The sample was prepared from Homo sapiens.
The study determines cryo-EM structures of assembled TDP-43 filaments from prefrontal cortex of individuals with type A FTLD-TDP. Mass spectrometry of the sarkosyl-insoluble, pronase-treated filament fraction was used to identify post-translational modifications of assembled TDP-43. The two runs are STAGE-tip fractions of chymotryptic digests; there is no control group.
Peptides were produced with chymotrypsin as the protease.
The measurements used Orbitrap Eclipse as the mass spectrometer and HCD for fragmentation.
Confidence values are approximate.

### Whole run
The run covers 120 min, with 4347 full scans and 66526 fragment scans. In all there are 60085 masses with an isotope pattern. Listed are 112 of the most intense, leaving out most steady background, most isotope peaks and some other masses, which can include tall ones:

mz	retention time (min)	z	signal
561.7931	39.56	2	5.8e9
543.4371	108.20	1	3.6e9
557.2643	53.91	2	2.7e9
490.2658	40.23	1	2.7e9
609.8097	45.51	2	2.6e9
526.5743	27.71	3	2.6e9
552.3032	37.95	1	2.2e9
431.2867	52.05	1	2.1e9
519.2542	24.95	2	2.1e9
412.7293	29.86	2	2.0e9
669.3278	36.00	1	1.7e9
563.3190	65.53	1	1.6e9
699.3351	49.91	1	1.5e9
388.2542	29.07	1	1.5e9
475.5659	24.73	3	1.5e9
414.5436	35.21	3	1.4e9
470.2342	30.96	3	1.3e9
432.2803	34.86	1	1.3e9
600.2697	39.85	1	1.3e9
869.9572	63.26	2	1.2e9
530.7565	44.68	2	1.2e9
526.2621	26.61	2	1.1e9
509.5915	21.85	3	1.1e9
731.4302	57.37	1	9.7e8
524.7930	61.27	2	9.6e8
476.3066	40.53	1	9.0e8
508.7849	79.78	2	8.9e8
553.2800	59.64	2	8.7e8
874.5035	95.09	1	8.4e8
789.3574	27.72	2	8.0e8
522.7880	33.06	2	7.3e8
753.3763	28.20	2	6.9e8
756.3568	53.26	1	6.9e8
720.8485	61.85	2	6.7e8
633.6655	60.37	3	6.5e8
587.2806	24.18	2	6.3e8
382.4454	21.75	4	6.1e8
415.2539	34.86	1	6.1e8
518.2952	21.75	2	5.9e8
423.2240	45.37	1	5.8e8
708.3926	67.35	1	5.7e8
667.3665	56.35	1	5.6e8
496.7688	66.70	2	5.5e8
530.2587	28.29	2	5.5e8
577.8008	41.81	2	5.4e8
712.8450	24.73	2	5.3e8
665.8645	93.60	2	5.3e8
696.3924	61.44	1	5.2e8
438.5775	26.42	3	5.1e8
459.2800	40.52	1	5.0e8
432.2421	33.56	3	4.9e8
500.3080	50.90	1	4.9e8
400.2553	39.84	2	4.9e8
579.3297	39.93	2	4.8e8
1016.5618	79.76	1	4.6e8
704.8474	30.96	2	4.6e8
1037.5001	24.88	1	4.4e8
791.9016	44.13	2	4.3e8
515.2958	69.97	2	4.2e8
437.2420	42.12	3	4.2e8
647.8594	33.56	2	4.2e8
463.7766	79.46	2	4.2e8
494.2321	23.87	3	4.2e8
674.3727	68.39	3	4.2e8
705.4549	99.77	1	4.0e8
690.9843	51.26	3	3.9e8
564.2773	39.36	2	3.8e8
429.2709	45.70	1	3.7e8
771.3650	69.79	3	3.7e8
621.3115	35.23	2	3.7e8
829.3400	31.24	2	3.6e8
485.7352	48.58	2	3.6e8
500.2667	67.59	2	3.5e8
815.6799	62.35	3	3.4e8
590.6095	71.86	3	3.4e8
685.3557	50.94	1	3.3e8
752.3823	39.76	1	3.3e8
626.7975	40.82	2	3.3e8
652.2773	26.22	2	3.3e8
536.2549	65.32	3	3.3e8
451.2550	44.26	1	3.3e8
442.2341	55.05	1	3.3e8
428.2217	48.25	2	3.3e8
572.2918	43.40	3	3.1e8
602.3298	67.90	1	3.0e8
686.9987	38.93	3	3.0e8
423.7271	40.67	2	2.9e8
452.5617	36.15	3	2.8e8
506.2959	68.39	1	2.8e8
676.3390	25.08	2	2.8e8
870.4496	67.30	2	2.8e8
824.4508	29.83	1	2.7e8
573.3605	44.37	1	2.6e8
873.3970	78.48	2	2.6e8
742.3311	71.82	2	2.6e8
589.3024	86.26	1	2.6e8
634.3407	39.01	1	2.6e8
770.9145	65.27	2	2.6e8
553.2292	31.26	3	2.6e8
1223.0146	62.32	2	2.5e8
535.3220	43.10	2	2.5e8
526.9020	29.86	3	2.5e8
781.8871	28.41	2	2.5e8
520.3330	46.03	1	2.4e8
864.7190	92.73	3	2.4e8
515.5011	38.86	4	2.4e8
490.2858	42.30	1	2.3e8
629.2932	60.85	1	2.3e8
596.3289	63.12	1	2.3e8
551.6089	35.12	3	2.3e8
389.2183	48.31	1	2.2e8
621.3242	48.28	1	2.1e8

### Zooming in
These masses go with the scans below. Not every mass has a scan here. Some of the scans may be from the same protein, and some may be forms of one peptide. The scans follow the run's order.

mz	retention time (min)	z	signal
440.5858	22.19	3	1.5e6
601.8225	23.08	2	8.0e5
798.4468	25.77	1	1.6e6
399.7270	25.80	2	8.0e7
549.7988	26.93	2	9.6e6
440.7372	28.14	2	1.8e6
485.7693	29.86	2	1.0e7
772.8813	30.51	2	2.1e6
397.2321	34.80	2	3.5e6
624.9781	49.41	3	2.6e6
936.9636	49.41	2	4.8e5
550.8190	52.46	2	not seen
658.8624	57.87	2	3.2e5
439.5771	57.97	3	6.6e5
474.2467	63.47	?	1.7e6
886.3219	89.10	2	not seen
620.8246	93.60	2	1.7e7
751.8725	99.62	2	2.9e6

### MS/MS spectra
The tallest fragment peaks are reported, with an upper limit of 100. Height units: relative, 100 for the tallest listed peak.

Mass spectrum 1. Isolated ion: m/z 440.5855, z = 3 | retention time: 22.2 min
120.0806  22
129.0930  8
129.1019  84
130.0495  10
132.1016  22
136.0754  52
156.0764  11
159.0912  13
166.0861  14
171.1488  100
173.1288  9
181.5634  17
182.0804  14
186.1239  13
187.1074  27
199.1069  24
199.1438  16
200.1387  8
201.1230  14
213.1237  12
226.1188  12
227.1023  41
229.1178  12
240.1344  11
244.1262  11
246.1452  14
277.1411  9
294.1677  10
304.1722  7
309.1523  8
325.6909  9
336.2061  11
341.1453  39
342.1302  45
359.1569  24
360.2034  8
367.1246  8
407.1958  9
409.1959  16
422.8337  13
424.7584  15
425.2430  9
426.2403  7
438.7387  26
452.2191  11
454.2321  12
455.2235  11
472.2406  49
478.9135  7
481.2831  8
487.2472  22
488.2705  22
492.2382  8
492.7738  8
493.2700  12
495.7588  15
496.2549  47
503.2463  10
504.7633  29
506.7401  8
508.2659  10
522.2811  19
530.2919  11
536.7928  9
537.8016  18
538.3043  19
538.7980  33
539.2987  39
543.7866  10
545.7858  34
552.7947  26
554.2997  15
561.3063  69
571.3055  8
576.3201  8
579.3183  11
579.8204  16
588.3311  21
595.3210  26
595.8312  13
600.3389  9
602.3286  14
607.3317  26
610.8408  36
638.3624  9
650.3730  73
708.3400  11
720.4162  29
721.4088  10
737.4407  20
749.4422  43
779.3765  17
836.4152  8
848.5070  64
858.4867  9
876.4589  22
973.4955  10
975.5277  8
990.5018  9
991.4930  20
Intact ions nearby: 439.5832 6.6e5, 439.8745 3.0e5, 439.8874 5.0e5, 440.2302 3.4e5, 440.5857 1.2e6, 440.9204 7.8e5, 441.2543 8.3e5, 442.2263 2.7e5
Shortlist:
  VVHRDLKPENL [almost certain]
Interpreted peaks:
132.1016: y1
171.1488: a2
199.1438: b2
229.1178: y2-17
246.1452: y2
304.1722: b5^2
336.2061: b3
341.1453: internal PEN
409.1959: internal HRD
424.7584: b7^2
454.2321: y4-18
472.2406: y4
492.7738: y8^2
508.2659: internal VHRD
522.2811: internal HRDL
537.8016: b9^2
538.3043: b9^2 13C
552.7947: y9-17^2
561.3063: y9^2
600.3389: y5
602.3286: y10-17^2
607.3317: b5
610.8408: y10^2
720.4162: b6
848.5070: b7

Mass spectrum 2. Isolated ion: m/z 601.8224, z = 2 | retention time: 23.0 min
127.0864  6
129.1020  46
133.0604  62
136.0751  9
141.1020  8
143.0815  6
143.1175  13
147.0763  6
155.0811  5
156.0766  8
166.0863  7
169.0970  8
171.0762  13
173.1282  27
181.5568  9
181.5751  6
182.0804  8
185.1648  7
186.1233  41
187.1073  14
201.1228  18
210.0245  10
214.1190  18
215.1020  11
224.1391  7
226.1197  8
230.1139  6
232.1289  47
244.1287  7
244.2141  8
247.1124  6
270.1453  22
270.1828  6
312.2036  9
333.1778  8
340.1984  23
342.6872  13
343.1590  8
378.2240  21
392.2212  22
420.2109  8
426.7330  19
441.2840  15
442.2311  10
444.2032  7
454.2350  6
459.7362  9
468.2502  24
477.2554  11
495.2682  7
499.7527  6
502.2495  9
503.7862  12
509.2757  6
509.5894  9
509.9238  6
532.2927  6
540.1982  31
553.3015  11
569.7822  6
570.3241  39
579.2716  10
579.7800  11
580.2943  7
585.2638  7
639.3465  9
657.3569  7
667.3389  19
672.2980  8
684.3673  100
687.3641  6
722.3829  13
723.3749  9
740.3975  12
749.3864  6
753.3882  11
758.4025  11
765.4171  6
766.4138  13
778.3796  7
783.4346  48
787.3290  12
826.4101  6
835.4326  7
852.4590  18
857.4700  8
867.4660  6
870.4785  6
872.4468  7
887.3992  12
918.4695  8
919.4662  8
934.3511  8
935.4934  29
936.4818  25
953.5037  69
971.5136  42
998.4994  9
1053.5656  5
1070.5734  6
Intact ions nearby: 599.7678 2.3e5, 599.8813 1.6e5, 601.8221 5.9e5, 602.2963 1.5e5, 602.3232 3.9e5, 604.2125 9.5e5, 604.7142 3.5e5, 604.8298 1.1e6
Shortlist: unidentified

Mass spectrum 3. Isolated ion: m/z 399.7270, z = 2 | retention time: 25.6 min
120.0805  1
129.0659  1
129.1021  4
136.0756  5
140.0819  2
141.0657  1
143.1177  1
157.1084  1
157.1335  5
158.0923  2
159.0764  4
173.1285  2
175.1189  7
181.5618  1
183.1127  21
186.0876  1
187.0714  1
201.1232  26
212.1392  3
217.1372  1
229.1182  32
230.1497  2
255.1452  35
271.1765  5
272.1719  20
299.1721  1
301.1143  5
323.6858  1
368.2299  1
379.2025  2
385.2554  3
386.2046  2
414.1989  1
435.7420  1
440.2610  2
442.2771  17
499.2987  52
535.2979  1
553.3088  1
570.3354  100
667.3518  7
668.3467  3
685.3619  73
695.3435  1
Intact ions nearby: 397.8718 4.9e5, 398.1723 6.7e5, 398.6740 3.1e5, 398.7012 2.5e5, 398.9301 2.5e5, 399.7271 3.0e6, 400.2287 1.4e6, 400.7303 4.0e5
Shortlist:
  LDAGGIPR [almost certain]
Interpreted peaks:
129.0659: internal AG
157.1084: y1-18
158.0923: y1-17
159.0764: internal DA-28
175.1189: y1
186.0876: internal AGG
187.0714: internal DA
201.1232: a2
229.1182: b2
255.1452: y2-17
272.1719: y2
299.1721: internal AGGI
301.1143: internal DAGG
368.2299: y3-17
385.2554: y3
386.2046: a5
414.1989: b5
442.2771: y4
499.2987: y5
553.3088: y6-17
570.3354: y6
667.3518: y7-18
685.3619: y7

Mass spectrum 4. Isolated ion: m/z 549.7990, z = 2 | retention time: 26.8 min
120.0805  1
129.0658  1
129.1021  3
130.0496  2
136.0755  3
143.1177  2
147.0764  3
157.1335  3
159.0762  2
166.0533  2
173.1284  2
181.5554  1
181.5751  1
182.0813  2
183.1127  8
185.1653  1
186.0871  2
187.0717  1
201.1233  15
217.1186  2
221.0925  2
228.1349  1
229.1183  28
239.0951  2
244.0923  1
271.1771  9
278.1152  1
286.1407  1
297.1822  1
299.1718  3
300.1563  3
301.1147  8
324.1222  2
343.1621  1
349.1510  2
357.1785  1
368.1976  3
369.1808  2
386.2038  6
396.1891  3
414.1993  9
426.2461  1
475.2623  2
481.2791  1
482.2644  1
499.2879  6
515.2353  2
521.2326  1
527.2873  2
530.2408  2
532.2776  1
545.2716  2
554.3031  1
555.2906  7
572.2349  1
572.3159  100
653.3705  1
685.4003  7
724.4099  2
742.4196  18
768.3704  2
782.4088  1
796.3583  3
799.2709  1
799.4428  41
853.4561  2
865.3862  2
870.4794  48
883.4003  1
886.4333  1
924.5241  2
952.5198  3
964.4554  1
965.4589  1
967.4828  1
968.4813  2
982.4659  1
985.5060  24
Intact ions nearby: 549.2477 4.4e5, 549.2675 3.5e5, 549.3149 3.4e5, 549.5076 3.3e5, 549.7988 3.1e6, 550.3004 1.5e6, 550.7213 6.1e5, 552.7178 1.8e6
Against scan 3, this peptide measures about 300.14 Da heavier. Shared peaks include that scan's b2 and b5. Shifted by that mass: scan 3's y1 to 475.2623 (y4 here), y2 to 572.3159 (y5 here), y3 to 685.4003 (y6 here), y4 to 742.4196 (y7 here), y5 to 799.4428 (y8 here).
Shortlist:
  LDAGGIPRTAQ [almost certain]
Interpreted peaks:
129.0658: y1-18
130.0496: y1-17
147.0764: y1
159.0762: internal DA-28
186.0871: internal AGG
187.0717: internal DA
201.1233: a2
228.1349: internal GGI
229.1183: b2
244.0923: internal DAG
299.1718: internal AGGI
300.1563: b3
301.1147: internal DAGG
357.1785: b4
386.2038: a5
396.1891: b5-18
414.1993: b5
426.2461: internal PRTA
475.2623: y4
499.2879: a6
527.2873: b6
554.3031: y5-18
555.2906: y5-17
572.3159: y5
685.4003: y6
724.4099: y7-18
742.4196: y7
782.4088: y8-17
799.4428: y8
853.4561: y9-17
870.4794: y9
924.5241: a10
952.5198: b10
968.4813: y10-17
985.5060: y10

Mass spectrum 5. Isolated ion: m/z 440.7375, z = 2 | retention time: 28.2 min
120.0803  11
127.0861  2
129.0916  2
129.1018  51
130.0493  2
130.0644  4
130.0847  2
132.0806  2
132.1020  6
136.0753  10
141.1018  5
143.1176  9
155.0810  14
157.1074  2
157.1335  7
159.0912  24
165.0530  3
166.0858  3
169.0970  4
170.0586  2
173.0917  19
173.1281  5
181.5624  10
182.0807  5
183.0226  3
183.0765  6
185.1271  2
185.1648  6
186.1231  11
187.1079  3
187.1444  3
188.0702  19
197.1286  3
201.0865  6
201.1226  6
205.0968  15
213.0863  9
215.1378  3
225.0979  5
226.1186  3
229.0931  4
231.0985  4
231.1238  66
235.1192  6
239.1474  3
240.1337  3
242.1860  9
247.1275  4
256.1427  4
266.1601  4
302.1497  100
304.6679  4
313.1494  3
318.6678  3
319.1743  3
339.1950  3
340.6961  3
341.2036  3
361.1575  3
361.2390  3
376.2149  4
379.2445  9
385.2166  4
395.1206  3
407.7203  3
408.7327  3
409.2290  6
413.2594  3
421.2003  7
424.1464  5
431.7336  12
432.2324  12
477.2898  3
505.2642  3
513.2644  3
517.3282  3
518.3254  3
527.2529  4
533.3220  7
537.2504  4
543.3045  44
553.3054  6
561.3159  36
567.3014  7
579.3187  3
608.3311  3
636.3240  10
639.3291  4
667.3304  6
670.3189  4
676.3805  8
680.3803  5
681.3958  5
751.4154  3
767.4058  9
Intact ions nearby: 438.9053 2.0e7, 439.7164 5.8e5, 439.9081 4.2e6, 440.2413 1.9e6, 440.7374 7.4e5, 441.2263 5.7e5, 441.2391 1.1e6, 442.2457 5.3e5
Shortlist:
  EALKHPW [almost certain]
Interpreted peaks:
159.0912: imm. W
173.0917: a2
183.0765: b2-18
201.0865: b2
205.0968: y1
302.1497: y2
340.6961: y5^2
376.2149: y6^2
379.2445: internal LKH
431.7336: precursor-18^2
432.2324: precursor-18^2 13C
561.3159: b5-18
567.3014: y4
579.3187: b5
676.3805: b6
680.3803: y5
751.4154: y6

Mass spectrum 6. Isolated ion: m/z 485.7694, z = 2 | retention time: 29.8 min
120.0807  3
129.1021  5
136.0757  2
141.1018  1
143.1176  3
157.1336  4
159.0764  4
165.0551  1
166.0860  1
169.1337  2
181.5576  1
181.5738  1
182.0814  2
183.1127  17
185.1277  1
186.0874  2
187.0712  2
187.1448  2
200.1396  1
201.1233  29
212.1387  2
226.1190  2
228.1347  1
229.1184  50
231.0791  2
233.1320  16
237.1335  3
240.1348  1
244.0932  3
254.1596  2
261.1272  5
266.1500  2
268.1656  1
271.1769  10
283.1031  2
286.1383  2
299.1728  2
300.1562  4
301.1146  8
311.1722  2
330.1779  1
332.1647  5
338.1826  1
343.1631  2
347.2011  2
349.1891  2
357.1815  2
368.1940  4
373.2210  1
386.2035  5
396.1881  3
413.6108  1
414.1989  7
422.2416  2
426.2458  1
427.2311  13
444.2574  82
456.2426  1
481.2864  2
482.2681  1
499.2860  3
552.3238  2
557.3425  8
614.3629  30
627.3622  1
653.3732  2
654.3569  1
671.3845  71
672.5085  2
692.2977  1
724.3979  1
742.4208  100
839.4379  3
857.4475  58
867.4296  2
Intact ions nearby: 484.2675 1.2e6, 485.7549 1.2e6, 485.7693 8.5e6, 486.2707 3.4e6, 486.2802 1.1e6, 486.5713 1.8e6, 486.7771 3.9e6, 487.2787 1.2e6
Relative to scan 4, this peptide measures about 128.06 Da lighter. Recurring here: scan 4's b2, b3, b4 and b5. Moved by the same mass: scan 4's y4 to 347.2011 (y3 here), y5 to 444.2574 (y4 here), y6 to 557.3425 (y5 here), y7 to 614.3629 (y6 here), y8 to 671.3845 (y7 here).
Shortlist:
  LDAGGIPRTA [almost certain]
Interpreted peaks:
159.0764: internal DA-28
186.0874: internal AGG
187.0712: internal DA
201.1233: a2
228.1347: internal GGI
229.1184: b2
244.0932: internal DAG
254.1596: internal PR
268.1656: internal GIP
299.1728: y6-17^2
300.1562: b3
301.1146: internal DAGG
330.1779: y3-17
347.2011: y3
357.1815: b4
386.2035: a5
396.1881: b5-18
414.1989: b5
426.2458: y4-18
427.2311: y4-17
444.2574: y4
557.3425: y5
614.3629: y6
653.3732: y7-18
654.3569: y7-17
671.3845: y7
742.4208: y8
839.4379: y9-18
857.4475: y9

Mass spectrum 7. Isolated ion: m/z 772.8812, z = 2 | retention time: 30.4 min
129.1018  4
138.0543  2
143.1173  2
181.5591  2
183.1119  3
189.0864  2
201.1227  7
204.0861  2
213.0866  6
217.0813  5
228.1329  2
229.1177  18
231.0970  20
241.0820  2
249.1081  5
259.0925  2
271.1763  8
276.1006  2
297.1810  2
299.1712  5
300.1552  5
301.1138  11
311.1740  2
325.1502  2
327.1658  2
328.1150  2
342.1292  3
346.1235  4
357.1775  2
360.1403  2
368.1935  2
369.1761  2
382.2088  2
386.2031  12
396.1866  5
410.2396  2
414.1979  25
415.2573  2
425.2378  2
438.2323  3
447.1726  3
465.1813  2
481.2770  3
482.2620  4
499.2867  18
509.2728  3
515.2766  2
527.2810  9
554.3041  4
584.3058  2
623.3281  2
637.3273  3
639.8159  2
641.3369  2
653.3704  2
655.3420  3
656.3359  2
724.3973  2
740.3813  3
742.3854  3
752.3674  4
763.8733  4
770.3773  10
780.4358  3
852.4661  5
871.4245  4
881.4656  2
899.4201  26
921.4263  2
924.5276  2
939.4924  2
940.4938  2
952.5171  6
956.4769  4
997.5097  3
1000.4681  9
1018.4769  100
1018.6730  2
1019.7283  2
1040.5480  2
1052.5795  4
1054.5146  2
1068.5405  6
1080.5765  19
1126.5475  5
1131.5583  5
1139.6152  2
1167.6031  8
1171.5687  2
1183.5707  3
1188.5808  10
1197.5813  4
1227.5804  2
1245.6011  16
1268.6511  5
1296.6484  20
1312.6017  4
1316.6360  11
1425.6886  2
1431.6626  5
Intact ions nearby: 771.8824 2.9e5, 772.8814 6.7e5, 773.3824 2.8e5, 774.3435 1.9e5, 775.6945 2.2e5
Against scan 4, the neutral mass is about 446.16 Da heavier. The peaks in common include scan 4's b2, b3, b4, b5, b6 and b10. Moved by the same mass: scan 4's y4 to 921.4263 (y8 here), y5 to 1018.4769 (y9 here), y6 to 1131.5583 (y10 here), y7 to 1188.5808 (y11 here), y8 to 1245.6011 (y12 here).
Shortlist:
  LDAGGIPRTAQSEET [almost certain]
Interpreted peaks:
189.0864: internal SE-28
201.1227: a2
217.0813: internal SE
228.1329: internal GGI
229.1177: b2
231.0970: y2-18
241.0820: internal EE-18
249.1081: y2
259.0925: internal EE
299.1712: internal AGGI
300.1552: b3
301.1138: internal DAGG
328.1150: internal SEE-18
346.1235: internal SEE
357.1775: b4
360.1403: y3-18
382.2088: b8-17^2
386.2031: a5
396.1866: b5-18
414.1979: b5
447.1726: y4-18
465.1813: y4
499.2867: a6
509.2728: b6-18
527.2810: b6
554.3041: internal PRTAQ
584.3058: b12^2
639.8159: b13-18^2
641.3369: internal PRTAQS
763.8733: precursor-18^2
780.4358: b8
921.4263: y8
924.5276: a10
952.5171: b10
1000.4681: y9-18
1018.4769: y9
1052.5795: a11
1080.5765: b11
1131.5583: y10
1139.6152: a12
1167.6031: b12
1171.5687: y11-17
1188.5808: y11
1227.5804: y12-18
1245.6011: y12
1268.6511: a13
1296.6484: b13
1316.6360: y13
1425.6886: b14
1431.6626: y14

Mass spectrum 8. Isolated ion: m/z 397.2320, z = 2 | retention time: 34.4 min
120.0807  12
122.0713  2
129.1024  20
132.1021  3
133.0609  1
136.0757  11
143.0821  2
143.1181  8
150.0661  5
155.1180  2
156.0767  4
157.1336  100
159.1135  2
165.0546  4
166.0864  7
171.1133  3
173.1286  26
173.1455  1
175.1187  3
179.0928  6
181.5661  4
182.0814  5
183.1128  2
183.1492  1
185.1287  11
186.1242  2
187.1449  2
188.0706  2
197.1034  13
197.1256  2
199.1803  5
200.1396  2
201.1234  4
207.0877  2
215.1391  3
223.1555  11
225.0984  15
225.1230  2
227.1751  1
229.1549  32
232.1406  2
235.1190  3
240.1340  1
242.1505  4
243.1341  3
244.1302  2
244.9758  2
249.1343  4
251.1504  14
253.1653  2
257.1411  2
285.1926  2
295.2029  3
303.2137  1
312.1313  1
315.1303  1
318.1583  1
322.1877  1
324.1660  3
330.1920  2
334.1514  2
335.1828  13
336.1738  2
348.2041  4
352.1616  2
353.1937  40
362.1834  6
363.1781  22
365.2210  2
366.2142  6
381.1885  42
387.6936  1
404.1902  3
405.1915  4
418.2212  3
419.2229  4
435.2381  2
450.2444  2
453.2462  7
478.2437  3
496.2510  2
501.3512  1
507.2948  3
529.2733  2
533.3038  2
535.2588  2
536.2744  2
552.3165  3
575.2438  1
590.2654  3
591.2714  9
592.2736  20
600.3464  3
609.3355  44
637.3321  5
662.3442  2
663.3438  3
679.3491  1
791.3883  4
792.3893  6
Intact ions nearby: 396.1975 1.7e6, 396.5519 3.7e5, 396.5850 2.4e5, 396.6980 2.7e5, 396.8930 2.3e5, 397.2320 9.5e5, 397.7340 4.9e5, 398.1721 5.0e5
Shortlist:
  AIGVSHPL [almost certain]
Interpreted peaks:
132.1021: y1
157.1336: a2
185.1287: b2
229.1549: y2
242.1505: b3
244.1302: internal GVS
324.1660: internal VSH
348.2041: y3-18
366.2142: y3
381.1885: internal GVSH
435.2381: y4-18
453.2462: y4
552.3165: y5
609.3355: y6

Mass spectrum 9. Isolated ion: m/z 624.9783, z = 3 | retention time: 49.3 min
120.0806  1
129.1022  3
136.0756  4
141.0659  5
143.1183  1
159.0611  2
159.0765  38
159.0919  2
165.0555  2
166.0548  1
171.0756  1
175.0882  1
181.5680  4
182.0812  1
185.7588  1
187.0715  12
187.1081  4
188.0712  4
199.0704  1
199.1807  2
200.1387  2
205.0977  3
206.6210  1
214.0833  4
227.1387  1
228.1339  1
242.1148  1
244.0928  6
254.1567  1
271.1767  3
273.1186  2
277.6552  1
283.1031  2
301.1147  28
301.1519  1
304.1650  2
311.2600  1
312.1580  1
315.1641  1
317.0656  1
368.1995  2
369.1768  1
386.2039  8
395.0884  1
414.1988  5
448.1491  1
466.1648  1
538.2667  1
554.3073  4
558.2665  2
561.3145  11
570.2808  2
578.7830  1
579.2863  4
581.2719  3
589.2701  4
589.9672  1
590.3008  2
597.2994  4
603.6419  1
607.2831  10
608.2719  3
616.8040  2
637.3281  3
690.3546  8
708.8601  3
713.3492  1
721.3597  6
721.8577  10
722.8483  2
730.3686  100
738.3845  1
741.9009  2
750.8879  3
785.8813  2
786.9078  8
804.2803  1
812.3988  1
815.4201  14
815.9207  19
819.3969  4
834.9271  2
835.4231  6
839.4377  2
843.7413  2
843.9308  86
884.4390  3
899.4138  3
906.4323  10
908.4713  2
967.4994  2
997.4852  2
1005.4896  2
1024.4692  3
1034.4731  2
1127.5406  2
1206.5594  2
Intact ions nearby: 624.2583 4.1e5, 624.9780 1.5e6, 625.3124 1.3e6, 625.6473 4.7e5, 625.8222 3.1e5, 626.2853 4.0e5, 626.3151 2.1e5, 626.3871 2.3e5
Shortlist:
  DAGGIPRTAQSEETRVW [almost certain]
Interpreted peaks:
159.0765: a2
159.0919: imm. W
187.0715: b2
205.0977: y1
228.1339: internal GGI
244.0928: b3
273.1186: a4
283.1031: b4-18
301.1147: b4
301.1519: internal TAQ
304.1650: y2
386.2039: a5
414.1988: b5
554.3073: internal PRTAQ
561.3145: y4
690.3546: y5
721.3597: y12-18^2
721.8577: y12-17^2
730.3686: y12^2
786.9078: y13^2
815.4201: y14^2
815.9207: y14^2 13C
819.3969: y6
835.4231: y15-17^2
839.4377: b9
843.9308: y15^2
906.4323: y7
967.4994: b10

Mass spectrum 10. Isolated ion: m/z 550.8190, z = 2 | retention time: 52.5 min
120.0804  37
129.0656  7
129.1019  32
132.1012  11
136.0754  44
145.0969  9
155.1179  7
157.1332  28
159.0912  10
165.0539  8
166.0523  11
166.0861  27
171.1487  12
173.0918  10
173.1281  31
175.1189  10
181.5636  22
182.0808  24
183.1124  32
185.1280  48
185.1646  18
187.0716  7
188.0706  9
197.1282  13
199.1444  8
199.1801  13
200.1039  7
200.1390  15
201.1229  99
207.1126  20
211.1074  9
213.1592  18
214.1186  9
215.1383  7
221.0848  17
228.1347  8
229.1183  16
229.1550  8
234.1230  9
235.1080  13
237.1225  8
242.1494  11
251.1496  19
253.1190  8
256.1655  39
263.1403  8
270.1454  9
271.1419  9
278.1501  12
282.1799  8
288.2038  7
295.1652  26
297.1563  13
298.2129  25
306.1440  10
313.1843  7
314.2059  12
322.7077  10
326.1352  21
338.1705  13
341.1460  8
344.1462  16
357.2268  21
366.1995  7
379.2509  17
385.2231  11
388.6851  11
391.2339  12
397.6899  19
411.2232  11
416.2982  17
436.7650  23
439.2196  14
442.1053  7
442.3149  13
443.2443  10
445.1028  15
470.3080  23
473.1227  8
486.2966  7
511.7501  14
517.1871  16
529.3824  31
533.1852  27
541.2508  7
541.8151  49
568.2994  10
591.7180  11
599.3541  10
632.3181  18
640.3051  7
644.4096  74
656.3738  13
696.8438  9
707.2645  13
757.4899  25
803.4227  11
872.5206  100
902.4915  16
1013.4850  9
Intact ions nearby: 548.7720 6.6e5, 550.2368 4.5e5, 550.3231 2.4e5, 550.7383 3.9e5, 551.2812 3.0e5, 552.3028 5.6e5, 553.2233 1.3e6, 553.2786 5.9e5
Shortlist:
  EVDIDIKIR [almost certain]
Interpreted peaks:
175.1189: y1
201.1229: a2
211.1074: b2-18
229.1183: b2
288.2038: y2
322.7077: y5^2
326.1352: b3-18
344.1462: b3
379.2509: y6^2
416.2982: y3
436.7650: y7^2
439.2196: b4-18
486.2966: y8^2
529.3824: y4
541.8151: precursor-18^2
644.4096: y5
757.4899: y6
872.5206: y7

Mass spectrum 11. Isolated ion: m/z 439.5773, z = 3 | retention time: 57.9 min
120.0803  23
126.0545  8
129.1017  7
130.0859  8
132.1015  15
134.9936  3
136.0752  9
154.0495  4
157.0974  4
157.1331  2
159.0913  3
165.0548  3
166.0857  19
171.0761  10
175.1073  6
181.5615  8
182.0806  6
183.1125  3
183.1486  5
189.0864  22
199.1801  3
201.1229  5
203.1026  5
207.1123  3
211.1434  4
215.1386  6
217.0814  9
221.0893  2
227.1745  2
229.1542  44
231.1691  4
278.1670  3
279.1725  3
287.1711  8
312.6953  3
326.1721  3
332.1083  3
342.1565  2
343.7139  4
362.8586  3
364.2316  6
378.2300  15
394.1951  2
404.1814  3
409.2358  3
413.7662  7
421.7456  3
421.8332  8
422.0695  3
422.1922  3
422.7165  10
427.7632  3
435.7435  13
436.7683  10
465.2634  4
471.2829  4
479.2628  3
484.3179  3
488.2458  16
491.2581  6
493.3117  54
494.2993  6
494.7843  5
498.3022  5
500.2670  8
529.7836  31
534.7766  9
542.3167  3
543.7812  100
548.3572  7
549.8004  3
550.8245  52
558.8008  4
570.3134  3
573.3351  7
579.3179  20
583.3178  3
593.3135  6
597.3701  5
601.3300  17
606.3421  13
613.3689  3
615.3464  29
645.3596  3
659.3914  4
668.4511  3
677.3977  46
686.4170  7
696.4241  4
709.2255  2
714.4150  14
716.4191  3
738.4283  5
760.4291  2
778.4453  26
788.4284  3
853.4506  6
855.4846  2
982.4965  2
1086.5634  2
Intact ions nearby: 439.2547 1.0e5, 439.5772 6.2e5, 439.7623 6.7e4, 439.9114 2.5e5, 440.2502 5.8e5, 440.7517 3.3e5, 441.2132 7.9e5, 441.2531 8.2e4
Shortlist:
  SEDLRSRIEVL [almost certain]
Interpreted peaks:
132.1015: y1
189.0864: a2
217.0814: b2
231.1691: y2
332.1083: b3
422.7165: b7^2
427.7632: y7-18^2
436.7683: y7^2
479.2628: b8^2
493.3117: y8^2
498.3022: internal RIEV
534.7766: b9-18^2
542.3167: y9-17^2
543.7812: b9^2
550.8245: y9^2
593.3135: b10^2
606.3421: y10-18^2
615.3464: y10^2
1086.5634: b9

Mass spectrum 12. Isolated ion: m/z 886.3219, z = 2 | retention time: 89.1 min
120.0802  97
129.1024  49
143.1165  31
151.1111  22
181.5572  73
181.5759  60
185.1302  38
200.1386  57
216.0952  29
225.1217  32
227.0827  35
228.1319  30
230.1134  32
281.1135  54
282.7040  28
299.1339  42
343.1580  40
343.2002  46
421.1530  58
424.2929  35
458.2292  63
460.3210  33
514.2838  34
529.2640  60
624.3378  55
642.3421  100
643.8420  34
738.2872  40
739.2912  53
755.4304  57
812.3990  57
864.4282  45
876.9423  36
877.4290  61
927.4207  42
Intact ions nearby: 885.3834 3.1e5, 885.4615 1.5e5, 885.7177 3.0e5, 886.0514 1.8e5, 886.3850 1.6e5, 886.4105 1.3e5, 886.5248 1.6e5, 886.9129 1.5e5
Shortlist: no reliable match

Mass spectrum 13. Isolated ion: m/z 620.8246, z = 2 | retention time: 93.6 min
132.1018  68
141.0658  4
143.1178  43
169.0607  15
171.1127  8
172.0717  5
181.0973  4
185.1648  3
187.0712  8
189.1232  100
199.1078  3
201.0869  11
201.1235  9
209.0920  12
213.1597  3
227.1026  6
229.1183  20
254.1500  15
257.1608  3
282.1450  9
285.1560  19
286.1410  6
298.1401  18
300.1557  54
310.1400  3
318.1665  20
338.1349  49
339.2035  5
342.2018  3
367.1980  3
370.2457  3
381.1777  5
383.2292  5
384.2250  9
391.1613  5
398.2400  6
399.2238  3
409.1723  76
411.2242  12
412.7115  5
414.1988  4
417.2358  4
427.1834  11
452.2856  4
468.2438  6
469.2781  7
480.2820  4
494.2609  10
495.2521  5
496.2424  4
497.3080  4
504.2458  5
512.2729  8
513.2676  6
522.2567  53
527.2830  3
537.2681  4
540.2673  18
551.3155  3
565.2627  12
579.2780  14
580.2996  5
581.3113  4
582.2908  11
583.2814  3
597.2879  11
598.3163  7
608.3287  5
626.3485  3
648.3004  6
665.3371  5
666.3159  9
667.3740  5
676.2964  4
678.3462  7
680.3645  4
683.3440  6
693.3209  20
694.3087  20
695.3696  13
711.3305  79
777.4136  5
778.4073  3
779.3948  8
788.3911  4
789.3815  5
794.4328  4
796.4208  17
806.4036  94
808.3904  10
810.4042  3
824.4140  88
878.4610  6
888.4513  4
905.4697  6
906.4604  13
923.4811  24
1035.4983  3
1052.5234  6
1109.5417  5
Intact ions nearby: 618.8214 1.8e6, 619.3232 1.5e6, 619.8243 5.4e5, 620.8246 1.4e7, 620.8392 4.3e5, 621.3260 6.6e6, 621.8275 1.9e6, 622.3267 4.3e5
Shortlist:
  EPEALGNLVEGL [almost certain]
Interpreted peaks:
132.1018: y1
169.0607: internal EG-18
171.1127: y2-18
172.0717: internal GN
185.1648: internal LV-28
187.0712: internal EG
189.1232: y2
199.1078: a2
201.0869: internal EA
201.1235: internal VE-28
209.0920: b2-18
213.1597: internal LV
227.1026: b2
229.1183: internal VE
285.1560: internal LGN
286.1410: internal VEG
298.1401: internal PEA
300.1557: y3-18
318.1665: y3
338.1349: b3-18
342.2018: internal LVE
384.2250: internal GNLV
398.2400: internal LGNL
399.2238: y4-18
409.1723: b4-18
411.2242: internal PEAL
417.2358: y4
427.1834: b4
468.2438: internal PEALG
512.2729: a5
522.2567: b5-18
540.2673: b5
579.2780: b6-18
582.2908: internal PEALGN
597.2879: b6
626.3485: y6-18
693.3209: b7-18
694.3087: b7-17
711.3305: b7
796.4208: a8
806.4036: b8-18
824.4140: b8
905.4697: b9-18
906.4604: b9-17
923.4811: b9
1035.4983: b10-17
1052.5234: b10
1109.5417: b11

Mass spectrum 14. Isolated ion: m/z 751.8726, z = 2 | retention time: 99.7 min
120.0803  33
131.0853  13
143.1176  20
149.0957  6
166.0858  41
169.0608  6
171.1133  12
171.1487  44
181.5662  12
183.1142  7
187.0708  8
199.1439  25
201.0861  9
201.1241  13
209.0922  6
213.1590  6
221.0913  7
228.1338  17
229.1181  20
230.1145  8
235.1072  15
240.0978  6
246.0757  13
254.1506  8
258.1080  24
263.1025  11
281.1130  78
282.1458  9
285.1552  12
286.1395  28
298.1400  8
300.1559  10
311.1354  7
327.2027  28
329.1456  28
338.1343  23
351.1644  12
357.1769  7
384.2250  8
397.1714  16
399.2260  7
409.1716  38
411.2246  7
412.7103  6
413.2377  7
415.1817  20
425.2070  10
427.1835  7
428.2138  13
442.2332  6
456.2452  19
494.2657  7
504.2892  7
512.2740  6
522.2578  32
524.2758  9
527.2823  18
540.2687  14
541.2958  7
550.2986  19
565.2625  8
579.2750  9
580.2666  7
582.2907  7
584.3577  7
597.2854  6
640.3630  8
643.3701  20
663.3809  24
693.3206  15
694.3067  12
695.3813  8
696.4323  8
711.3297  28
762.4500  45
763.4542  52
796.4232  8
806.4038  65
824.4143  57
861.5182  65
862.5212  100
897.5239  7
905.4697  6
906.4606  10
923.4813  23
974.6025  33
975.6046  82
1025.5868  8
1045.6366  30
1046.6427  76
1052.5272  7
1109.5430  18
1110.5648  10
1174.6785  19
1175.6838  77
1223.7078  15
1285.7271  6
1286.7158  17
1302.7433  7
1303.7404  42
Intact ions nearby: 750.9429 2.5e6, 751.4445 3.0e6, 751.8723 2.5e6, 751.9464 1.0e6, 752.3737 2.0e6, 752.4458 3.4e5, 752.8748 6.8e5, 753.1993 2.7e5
Relative to scan 13, this peptide measures about 262.10 Da heavier. The peaks in common include scan 13's b4, b5, b6, b7, b8, b9, b10 and b11. Shifted by that mass: that scan's y3 to 580.2666 (y5 here).
Shortlist:
  EPEALGNLVEGLDF [almost certain]
Interpreted peaks:
120.0803: imm. F
166.0858: y1
209.0922: b2-18
263.1025: y2-18
281.1130: y2
282.1458: internal EGL-18
285.1552: internal LGN
286.1395: internal VEG
298.1400: internal PEA
300.1559: internal EGL
327.2027: internal NLV
338.1343: b3-18
384.2250: internal GNLV
399.2260: internal LVEG
409.1716: b4-18
411.2246: internal PEAL
415.1817: internal EGLD
427.1835: b4
456.2452: internal NLVE
512.2740: a5
522.2578: b5-18
540.2687: b5
579.2750: b6-18
580.2666: y5
582.2907: internal PEALGN
597.2854: b6
693.3206: b7-18
694.3067: b7-17
711.3297: b7
796.4232: a8
806.4038: b8-18
824.4143: b8
905.4697: b9-18
906.4606: y8
923.4813: b9
1052.5272: b10
1109.5430: b11

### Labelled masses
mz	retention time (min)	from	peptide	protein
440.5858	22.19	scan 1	VVHRDLKPENL	CAMK2A (or a close relative)
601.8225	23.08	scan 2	unknown	-
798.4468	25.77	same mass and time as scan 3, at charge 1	LDAGGIPR	CAMK2A
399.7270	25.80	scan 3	LDAGGIPR	CAMK2A
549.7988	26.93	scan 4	LDAGGIPRTAQ	CAMK2A
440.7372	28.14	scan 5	EALKHPW	CAMK2A (or a close relative)
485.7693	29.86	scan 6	LDAGGIPRTA	CAMK2A
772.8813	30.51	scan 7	LDAGGIPRTAQSEET	CAMK2A
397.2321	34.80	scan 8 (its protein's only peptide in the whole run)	AIGVSHPL	MAT2A (rests on one peptide)
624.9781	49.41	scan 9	DAGGIPRTAQSEETRVW	CAMK2A
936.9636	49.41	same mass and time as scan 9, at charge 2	DAGGIPRTAQSEETRVW	CAMK2A
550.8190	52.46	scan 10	EVDIDIKIR	FGA
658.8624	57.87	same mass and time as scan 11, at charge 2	SEDLRSRIEVL	FGA
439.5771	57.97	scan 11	SEDLRSRIEVL	FGA
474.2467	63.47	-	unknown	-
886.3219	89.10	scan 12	unknown	-
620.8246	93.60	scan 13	EPEALGNLVEGL	CAMK2A
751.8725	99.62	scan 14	EPEALGNLVEGLDF	CAMK2A

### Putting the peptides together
- Scans 1, 3, 4, 5, 6, 7, 9, 13 and 14: 9 peptides of Calcium/calmodulin-dependent protein kinase type II subunit alpha (CAMK2A, Q9UQM7). These scans cover residues 131-141, 264-270, 381-394 and 438-455 of its 478 residues. 2 of the peptides could also come from a close relative.
- Scans 10 and 11: 2 peptides of Fibrinogen alpha chain (FGA, P02671). These scans cover residues 131-141 and 170-178 of its 866 residues.